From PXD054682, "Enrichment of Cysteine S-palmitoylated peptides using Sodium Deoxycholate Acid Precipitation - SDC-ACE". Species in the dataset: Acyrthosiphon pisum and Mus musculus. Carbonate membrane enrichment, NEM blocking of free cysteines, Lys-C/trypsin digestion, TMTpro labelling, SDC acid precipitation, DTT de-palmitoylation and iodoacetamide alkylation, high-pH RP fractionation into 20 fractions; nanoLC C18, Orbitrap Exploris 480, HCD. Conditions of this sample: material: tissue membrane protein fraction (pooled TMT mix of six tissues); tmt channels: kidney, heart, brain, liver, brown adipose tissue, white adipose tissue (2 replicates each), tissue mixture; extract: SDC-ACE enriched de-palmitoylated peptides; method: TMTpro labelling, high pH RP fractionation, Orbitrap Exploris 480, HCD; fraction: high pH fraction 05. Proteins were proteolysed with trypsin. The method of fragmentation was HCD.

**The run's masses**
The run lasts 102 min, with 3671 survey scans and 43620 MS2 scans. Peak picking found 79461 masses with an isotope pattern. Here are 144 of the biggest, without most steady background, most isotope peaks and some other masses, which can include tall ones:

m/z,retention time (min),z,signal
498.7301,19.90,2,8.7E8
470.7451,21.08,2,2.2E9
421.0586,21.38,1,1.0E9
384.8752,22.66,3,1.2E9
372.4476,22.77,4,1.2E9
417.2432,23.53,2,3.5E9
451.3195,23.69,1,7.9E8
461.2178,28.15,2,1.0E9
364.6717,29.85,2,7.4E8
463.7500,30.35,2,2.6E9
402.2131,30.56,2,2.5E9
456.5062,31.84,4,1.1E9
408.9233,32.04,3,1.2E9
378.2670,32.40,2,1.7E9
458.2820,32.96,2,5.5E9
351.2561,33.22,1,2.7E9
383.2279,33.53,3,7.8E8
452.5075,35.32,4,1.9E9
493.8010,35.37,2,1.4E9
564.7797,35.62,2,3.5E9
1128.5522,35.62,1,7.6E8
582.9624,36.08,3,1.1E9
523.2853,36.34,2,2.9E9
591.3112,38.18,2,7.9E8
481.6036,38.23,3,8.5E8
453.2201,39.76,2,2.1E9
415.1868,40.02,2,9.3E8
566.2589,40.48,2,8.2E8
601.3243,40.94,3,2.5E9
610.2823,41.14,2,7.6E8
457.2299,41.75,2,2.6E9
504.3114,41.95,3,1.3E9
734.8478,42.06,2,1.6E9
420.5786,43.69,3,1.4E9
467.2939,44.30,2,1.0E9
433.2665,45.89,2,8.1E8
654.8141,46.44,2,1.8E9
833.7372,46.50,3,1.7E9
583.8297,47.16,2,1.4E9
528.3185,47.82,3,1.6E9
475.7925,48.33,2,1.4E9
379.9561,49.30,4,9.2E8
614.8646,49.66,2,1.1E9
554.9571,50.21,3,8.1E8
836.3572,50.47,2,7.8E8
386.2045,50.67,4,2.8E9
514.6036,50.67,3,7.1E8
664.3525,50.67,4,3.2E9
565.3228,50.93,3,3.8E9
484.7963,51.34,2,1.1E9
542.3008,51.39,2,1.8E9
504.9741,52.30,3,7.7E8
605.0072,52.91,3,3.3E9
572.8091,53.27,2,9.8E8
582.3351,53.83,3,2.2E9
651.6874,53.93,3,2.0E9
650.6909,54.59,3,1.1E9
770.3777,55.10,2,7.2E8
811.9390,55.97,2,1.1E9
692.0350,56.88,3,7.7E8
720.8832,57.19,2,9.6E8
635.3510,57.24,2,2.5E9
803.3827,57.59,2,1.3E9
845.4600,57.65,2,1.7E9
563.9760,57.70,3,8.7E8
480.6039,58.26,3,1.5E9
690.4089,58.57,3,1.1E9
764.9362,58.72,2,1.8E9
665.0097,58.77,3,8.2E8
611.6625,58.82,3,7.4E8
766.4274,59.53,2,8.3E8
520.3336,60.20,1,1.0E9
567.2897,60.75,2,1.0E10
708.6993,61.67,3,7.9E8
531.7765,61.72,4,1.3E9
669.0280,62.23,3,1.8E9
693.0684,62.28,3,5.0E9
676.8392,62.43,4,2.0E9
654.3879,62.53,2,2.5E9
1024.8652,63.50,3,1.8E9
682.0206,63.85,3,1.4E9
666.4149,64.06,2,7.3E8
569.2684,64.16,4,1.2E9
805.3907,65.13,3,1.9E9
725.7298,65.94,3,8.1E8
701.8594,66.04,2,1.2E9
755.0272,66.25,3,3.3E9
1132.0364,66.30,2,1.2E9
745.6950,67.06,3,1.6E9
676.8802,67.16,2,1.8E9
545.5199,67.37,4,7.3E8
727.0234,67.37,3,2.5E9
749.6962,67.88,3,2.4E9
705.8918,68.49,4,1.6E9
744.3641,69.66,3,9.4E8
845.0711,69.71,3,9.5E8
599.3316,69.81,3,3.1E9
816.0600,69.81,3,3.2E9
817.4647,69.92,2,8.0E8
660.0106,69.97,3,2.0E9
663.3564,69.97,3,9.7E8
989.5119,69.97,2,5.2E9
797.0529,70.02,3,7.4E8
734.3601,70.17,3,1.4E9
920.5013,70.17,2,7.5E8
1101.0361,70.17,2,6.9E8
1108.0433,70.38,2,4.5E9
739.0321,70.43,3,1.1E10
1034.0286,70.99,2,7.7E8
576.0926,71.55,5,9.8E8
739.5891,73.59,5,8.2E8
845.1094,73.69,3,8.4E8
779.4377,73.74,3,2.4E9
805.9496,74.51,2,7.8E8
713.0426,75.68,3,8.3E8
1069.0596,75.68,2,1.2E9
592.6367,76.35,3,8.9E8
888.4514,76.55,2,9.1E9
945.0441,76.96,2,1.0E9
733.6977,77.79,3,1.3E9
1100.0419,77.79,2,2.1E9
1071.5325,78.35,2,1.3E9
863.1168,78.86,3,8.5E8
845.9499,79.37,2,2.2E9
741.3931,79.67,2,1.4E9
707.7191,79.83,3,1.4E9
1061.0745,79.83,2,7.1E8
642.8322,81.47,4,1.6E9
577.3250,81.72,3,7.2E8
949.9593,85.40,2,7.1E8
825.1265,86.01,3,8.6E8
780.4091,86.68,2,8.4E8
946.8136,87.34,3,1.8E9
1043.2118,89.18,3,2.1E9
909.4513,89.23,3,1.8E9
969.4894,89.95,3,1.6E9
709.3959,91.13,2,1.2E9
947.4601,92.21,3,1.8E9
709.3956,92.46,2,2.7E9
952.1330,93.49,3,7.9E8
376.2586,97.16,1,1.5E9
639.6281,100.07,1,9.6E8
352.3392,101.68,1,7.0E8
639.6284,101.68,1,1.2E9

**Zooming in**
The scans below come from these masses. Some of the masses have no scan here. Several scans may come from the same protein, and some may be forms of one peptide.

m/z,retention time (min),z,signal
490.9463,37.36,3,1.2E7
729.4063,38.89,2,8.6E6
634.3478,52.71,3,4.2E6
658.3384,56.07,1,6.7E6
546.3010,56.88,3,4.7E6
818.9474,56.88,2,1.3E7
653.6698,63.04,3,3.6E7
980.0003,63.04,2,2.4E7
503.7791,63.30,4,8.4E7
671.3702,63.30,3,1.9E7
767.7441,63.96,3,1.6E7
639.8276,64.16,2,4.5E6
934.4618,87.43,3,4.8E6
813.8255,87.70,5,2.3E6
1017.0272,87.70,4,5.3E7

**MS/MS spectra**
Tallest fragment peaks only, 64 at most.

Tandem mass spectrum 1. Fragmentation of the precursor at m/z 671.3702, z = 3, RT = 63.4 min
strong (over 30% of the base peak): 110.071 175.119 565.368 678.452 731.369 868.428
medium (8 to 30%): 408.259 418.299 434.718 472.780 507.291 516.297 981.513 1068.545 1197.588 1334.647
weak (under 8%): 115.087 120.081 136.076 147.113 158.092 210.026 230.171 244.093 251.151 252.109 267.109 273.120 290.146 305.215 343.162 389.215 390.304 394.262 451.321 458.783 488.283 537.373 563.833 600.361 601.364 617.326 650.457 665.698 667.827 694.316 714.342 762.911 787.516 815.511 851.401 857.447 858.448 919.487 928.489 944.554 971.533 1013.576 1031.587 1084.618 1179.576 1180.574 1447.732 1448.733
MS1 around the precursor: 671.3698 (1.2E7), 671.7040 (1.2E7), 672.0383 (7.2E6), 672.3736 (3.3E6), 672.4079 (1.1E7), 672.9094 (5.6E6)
Best match: (+304.21)-LFLHESIHNEVVDR, probability 0.99
Fragment annotation:
110.071  imm(H)
678.452  b3
868.428  y7
175.119  y1
731.369  y6
565.368  b2
1068.545  y9
1197.588  y10
472.780  b5^2
418.299  b1
507.291  b6-H2O^2
516.297  b6^2
408.259  b4^2
434.718  y7^2
981.513  y8
1334.647  y11
488.283  y4
120.081  imm(F)
617.326  y5
650.457  a3
815.511  b4
667.827  y11^2
267.109  int. HE
1031.587  b6
305.215  intact tag
944.554  b5
252.109  int. HN
665.698  precursor-NH3^3
714.342  y6-NH3
158.092  y1-NH3
1180.574  y10-H2O 13C
762.911  b10^2
851.401  y7-NH3
390.304  a1
1448.733  y12 13C
389.215  y3
563.833  b7-H2O^2
787.516  a4
1179.576  y10-H2O
273.120  y2-NH3
251.151  int. LH
343.162  int. NEV
537.373  a2
290.146  y2
1447.732  y12
919.487  b13^2
244.093  int. NE
1013.576  b6-H2O

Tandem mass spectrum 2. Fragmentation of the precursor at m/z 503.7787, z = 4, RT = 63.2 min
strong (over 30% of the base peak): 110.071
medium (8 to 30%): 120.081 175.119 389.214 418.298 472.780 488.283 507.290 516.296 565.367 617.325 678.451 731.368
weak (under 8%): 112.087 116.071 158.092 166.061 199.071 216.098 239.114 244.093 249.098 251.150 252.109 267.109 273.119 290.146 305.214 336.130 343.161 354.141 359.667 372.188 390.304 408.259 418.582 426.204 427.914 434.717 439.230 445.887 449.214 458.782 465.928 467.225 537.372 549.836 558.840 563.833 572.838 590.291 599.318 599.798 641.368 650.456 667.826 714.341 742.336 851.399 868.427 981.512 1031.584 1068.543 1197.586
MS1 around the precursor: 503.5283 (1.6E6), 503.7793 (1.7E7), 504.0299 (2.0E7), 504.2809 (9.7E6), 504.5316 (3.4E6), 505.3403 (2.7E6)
The same neutral mass as scan 1, in a different charge state and at about the same time. The peaks in common include that scan's y5, y6, y7, y7^2, y8, y9, y10 and y11^2.
Best match: (+304.21)-LFLHESIHNEVVDR, probability 0.99
Fragment annotation:
110.071  imm(H)
565.367  b2
678.451  b3
175.119  y1
418.298  b1
731.368  y6
120.081  imm(F)
516.296  b6^2
488.283  y4
389.214  y3
507.290  b6-H2O^2
472.780  b5^2
617.325  y5
868.427  y7
408.259  b4^2
267.109  int. HE
1068.543  y9
563.833  b7-H2O^2
434.717  y7^2
290.146  y2
390.304  a1
714.341  y6-NH3
273.119  y2-NH3
305.214  intact tag
537.372  a2
650.456  a3
667.826  y11^2
1197.586  y10
244.093  int. NE
467.225  int. LHES
599.318  y5-H2O
465.928  b9^3
239.114  int. HE-CO
251.150  int. LH
158.092  y1-NH3
354.141  int. HES
252.109  int. HN
336.130  int. HES-H2O
572.838  b7^2
372.188  y3-NH3
343.161  int. NEV
641.368  b8^2
216.098  int. NE-CO
426.204  y7-NH3^2
590.291  y10-H2O^2
851.399  y7-NH3
112.087  imm(R-NH3)
981.512  y8
427.914  b8^3
249.098  int. HE-H2O
1031.584  b6

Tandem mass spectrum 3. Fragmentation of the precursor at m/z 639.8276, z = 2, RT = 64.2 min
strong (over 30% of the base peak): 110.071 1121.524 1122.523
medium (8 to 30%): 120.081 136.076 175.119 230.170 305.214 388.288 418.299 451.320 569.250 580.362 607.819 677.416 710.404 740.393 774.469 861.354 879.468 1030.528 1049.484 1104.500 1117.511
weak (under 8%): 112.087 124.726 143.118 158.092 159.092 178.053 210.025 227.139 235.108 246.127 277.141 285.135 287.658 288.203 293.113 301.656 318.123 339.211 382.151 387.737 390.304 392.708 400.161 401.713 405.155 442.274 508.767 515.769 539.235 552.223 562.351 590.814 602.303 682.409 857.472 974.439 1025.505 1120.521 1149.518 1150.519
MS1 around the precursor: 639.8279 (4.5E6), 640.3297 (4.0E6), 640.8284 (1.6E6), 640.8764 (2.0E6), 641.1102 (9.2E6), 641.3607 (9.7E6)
Best match: (+304.21)-LYEFSC(+57.02)R, probability 0.95
Fragment annotation:
120.081  imm(F)
175.119  y1
136.076  imm(Y)
305.214  intact tag
710.404  b3
569.250  y4
418.299  b1
861.354  y6
158.092  y1-NH3
112.087  imm(R-NH3)
857.472  b4
318.123  y2-NH3
390.304  a1
405.155  y3-NH3
552.223  y4-NH3
682.409  a3

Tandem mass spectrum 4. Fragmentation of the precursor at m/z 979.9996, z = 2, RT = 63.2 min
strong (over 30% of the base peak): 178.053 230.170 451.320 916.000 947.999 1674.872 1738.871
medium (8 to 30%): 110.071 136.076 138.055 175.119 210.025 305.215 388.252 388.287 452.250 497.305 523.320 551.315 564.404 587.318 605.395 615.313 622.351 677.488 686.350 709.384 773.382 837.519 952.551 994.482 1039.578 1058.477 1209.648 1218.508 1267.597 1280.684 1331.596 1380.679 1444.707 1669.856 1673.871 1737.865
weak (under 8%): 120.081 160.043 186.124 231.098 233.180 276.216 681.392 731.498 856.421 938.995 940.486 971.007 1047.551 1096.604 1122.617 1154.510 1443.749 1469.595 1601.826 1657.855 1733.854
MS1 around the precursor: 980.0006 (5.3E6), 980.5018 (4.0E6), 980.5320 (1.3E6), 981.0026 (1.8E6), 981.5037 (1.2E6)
Best match: (+304.21)-M(+15.99)YASM(+15.99)SDC(+57.02)LIK(+304.21), probability 0.99
Fragment annotation:
947.999  precursor-CH4SO^2
451.320  y1
837.519  y4
564.404  y2
305.215  intact tag
452.250  b1
1209.648  y8-CH4SO
1039.578  y6
952.551  y5
1058.477  b7-CH4SO
587.318  a2
622.351  b3-CH4SO
686.350  b3
551.315  b2-CH4SO
136.076  imm(Y)
677.488  y3
1331.596  b9-CH4SO
615.313  b2
709.384  b4-CH4SO
1280.684  y9-CH4SO
1218.508  b8-CH4SO
773.382  b4
1122.617  y7-CH4SO
856.421  b5-CH4SO
1443.749  y10-CH4SO

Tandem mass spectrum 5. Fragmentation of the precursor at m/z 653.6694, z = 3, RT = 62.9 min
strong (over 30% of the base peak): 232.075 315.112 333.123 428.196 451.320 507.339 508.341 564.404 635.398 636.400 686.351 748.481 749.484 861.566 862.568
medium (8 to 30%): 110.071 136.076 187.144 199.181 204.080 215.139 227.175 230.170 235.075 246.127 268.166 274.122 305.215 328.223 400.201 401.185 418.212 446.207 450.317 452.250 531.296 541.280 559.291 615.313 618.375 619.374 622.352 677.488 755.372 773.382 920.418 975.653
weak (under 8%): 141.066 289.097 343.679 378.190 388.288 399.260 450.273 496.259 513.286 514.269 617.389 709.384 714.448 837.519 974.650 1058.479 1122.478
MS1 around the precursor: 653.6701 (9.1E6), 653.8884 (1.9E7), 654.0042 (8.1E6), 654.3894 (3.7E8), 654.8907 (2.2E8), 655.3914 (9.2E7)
Same neutral mass as scan 4, at another charge and at about the same time. The peaks in common include that scan's b1, b2, b3, b4, y1, y2, y3 and y4.
Best match: (+304.21)-M(+15.99)YASM(+15.99)SDC(+57.02)LIK(+304.21), probability 0.99
Fragment annotation:
451.320  y1
564.404  y2
686.351  b3
615.313  b2
773.382  b4
452.250  b1
677.488  y3
755.372  b4-H2O
136.076  imm(Y)
622.352  b3-CH4SO
305.215  intact tag
920.418  b5
1058.479  b7-CH4SO
837.519  y4
1122.478  b7
709.384  b4-CH4SO

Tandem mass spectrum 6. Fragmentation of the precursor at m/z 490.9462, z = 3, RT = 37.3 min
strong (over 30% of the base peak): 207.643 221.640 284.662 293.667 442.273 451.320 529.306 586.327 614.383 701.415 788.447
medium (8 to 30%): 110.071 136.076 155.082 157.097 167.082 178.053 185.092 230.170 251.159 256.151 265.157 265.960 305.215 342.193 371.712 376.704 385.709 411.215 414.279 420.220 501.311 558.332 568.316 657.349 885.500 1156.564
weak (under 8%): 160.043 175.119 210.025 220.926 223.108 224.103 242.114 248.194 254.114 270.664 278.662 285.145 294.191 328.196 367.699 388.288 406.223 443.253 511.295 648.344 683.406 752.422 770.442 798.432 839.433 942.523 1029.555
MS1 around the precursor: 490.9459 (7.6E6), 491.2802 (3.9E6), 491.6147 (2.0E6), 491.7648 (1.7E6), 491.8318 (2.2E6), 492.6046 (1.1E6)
Best match: (+304.21)-HSGPSSYK(+304.21), probability 0.99
Fragment annotation:
451.320  y1
586.327  b3
614.383  y2
701.415  y3
442.273  b1
788.447  y4
284.662  b3-H2O^2
293.667  b3^2
221.640  b1^2
529.306  b2
414.279  a1
376.704  b5-H2O^2
342.193  b4^2
305.215  intact tag
136.076  imm(Y)
110.071  imm(H)
256.151  b2-H2O^2
157.097  int. PS-CO
568.316  b3-H2O
265.157  b2^2
420.220  b6-H2O^2
385.709  b5^2
185.092  int. PS
885.500  y5
167.082  int. PS-H2O
501.311  a2
558.332  a3
155.082  int. GP
224.103  int. SGP-H2O
770.442  y4-H2O
839.433  b6-H2O
443.253  y5^2
942.523  y6
683.406  y3-H2O
242.114  int. SGP
1029.555  y7
511.295  b2-H2O

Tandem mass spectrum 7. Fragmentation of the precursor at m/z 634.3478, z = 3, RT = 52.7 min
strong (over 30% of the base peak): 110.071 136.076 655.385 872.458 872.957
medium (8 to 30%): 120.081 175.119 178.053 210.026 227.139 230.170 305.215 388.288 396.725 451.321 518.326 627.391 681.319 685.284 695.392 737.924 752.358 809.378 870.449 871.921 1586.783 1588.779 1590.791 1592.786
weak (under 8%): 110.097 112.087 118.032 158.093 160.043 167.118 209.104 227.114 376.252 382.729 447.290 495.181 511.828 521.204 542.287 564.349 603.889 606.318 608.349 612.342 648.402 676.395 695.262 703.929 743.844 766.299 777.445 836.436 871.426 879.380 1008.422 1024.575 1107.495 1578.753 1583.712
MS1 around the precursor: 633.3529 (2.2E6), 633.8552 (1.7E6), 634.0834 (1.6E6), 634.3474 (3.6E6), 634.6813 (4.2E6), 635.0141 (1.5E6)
Best match: (+304.21)-GK(+304.21)VELAAEC(+57.02)C(+57.02)R, probability 0.90
Fragment annotation:
175.119  y1
305.215  intact tag
879.380  y7
158.093  y1-NH3
495.181  y3
603.889  b6^2
766.299  y6
1008.422  y8
703.929  b8^2
511.828  b4^2
1107.495  y9
112.087  imm(R-NH3)
695.262  y5

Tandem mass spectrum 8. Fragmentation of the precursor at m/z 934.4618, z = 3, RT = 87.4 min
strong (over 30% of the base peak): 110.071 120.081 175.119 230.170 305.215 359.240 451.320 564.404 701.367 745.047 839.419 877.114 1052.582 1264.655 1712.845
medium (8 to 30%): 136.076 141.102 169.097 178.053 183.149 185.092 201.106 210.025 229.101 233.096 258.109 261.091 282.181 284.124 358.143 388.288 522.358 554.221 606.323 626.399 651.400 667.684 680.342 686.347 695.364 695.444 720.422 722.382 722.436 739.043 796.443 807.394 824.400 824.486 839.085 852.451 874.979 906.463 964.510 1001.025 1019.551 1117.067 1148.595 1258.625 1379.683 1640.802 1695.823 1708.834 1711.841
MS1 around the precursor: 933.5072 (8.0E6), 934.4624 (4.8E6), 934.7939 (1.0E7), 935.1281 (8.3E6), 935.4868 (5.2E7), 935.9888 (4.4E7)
Best match: EMLAGC(+57.02)GAGTC(+57.02)QVIVTTPMEMLK(+304.21), probability 0.90
Fragment annotation:
451.320  y1
1052.582  y6
564.404  y2
305.215  intact tag
695.444  y3
824.486  y4
261.091  b2
233.096  a2

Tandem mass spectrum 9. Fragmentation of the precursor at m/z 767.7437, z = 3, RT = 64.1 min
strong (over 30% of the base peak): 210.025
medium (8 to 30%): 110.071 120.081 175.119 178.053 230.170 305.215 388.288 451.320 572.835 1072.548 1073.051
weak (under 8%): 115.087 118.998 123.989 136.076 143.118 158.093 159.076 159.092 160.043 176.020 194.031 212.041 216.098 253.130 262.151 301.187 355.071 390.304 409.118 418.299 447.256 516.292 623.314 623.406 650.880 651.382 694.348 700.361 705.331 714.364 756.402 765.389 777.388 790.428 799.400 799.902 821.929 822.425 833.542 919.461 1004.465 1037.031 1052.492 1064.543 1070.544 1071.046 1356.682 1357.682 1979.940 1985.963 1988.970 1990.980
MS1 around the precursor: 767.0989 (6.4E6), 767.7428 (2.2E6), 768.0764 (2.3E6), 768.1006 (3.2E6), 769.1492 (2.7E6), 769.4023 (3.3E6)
Best match: (+304.21)-LQEDC(+57.02)K(+304.21)TIWQESR, probability 0.90
Fragment annotation:
175.119  y1
305.215  intact tag
262.151  y2
418.299  b1
705.331  y5
159.092  imm(W)
756.402  y9^2
790.428  b4
158.093  y1-NH3
919.461  y7
390.304  a1

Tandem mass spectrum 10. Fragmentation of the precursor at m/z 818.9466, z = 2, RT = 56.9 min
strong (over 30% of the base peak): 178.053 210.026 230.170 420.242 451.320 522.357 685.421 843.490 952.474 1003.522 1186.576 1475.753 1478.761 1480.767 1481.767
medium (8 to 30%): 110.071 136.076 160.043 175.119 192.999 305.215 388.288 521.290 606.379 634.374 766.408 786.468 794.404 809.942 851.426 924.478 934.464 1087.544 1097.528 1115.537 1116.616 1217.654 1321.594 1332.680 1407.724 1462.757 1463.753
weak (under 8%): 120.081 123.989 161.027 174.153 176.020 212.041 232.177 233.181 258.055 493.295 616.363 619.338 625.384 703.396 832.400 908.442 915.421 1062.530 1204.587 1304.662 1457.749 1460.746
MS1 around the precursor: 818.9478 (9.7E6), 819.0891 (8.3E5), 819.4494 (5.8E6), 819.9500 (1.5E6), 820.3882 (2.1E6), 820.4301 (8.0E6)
Best match: (+304.21)-DTLC(+57.02)GTYAK(+304.21), probability 0.99
Fragment annotation:
451.320  y1
420.242  b1
522.357  y2
1003.522  y6
952.474  b6
843.490  y5
685.421  y3
1186.576  b8
634.374  b3
1115.537  b7
521.290  b2
794.404  b4
1217.654  y8
305.215  intact tag
851.426  b5
934.464  b6-H2O
786.468  y4
606.379  a3
1087.544  a7
136.076  imm(Y)
766.408  a4
924.478  a6
809.942  precursor-H2O^2
1097.528  b7-H2O
493.295  a2
616.363  b3-H2O

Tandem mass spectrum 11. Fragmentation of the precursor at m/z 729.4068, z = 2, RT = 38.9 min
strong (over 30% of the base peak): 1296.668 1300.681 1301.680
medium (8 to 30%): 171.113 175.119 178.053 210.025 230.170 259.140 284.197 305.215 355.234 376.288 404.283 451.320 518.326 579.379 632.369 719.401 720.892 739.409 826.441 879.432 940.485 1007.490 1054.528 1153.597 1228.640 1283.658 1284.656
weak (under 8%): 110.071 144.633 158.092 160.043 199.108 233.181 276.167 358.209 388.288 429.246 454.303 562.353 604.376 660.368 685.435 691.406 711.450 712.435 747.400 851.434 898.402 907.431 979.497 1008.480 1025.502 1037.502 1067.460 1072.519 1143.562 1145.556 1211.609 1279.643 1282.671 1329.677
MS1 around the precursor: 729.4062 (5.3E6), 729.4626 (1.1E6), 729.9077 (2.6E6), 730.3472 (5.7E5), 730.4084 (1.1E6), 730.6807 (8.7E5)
Best match: (+304.21)-VNNSC(+57.02)QK(+304.21), probability 0.99
Fragment annotation:
1054.528  y6
404.283  b1
305.215  intact tag
720.892  precursor-NH3^2
451.320  y1
826.441  y4
376.288  a1
739.409  y3
632.369  b3
1007.490  b6
940.485  y5
879.432  b5
719.401  b4
518.326  b2
579.379  y2
851.434  a5
1037.502  y6-NH3
691.406  a4
562.353  y2-NH3
604.376  a3
979.497  a6

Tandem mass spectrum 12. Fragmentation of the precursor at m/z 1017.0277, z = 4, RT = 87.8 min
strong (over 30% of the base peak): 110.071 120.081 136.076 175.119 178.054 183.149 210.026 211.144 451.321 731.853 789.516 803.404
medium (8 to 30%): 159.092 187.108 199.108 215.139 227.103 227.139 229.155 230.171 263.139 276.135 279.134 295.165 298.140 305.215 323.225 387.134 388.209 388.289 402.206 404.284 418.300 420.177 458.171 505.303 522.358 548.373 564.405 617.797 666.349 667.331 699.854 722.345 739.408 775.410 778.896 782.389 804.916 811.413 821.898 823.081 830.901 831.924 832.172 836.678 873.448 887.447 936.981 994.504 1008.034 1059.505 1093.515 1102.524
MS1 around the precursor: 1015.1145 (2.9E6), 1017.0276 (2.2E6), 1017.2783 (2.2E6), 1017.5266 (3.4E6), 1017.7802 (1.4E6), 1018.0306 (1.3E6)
Best match: (+304.21)-VM(+15.99)DHPGNYVEPTIVTGLAHDAPIVHQETFAPILY, probability 0.90
Fragment annotation:
110.071  imm(H)
120.081  imm(F)
136.076  imm(Y)
731.853  b10^2
803.404  b4
617.797  b8^2
739.408  b4-CH4SO
667.331  b9^2
305.215  intact tag
505.303  y4
404.284  b1
887.447  b13^2
295.165  y2
823.081  b20^3
666.349  b3
830.901  b12^2
936.981  b14^2
821.898  b12-H2O^2
775.410  a4
402.206  b4^2

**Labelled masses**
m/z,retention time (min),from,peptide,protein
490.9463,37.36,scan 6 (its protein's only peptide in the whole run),(+304.21)-HSGPSSYK(+304.21),Fhl1 (rests on one peptide)
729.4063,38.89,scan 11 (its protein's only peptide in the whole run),(+304.21)-VNNSC(+57.02)QK(+304.21),Cmas (rests on one peptide)
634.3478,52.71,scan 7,(+304.21)-GK(+304.21)VELAAEC(+57.02)C(+57.02)R,Arhgef1
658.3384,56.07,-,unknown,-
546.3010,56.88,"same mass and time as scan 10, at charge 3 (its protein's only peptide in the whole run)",(+304.21)-DTLC(+57.02)GTYAK(+304.21),Lhfpl2 (rests on one peptide)
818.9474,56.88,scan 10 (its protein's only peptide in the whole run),(+304.21)-DTLC(+57.02)GTYAK(+304.21),Lhfpl2 (rests on one peptide)
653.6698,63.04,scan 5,(+304.21)-M(+15.99)YASM(+15.99)SDC(+57.02)LIK(+304.21),Slc25a22
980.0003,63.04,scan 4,(+304.21)-M(+15.99)YASM(+15.99)SDC(+57.02)LIK(+304.21),Slc25a22
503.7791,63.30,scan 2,(+304.21)-LFLHESIHNEVVDR,Aldh7a1
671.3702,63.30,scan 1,(+304.21)-LFLHESIHNEVVDR,Aldh7a1
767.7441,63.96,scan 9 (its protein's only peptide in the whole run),(+304.21)-LQEDC(+57.02)K(+304.21)TIWQESR,Plcd1 (rests on one peptide)
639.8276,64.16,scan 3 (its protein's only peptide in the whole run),(+304.21)-LYEFSC(+57.02)R,Klhl25 (rests on one peptide)
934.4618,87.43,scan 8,EMLAGC(+57.02)GAGTC(+57.02)QVIVTTPMEMLK(+304.21),Slc25a22
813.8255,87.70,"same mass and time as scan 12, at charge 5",(+304.21)-VM(+15.99)DHPGNYVEPTIVTGLAHDAPIVHQETFAPILY,Aldh7a1
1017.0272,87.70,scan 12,(+304.21)-VM(+15.99)DHPGNYVEPTIVTGLAHDAPIVHQETFAPILY,Aldh7a1

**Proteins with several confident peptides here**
- Scans 1, 2 and 12: 2 peptides of Alpha-aminoadipic semialdehyde dehydrogenase (Aldh7a1, Q9DBF1). These scans cover residues 336-349 and 401-434 of its 539 residues.
- Scans 4, 5 and 8: 2 peptides of Mitochondrial glutamate carrier 1 (Slc25a22, Q9D6M3). These scans cover residues 45-55 and 106-128 of its 323 residues.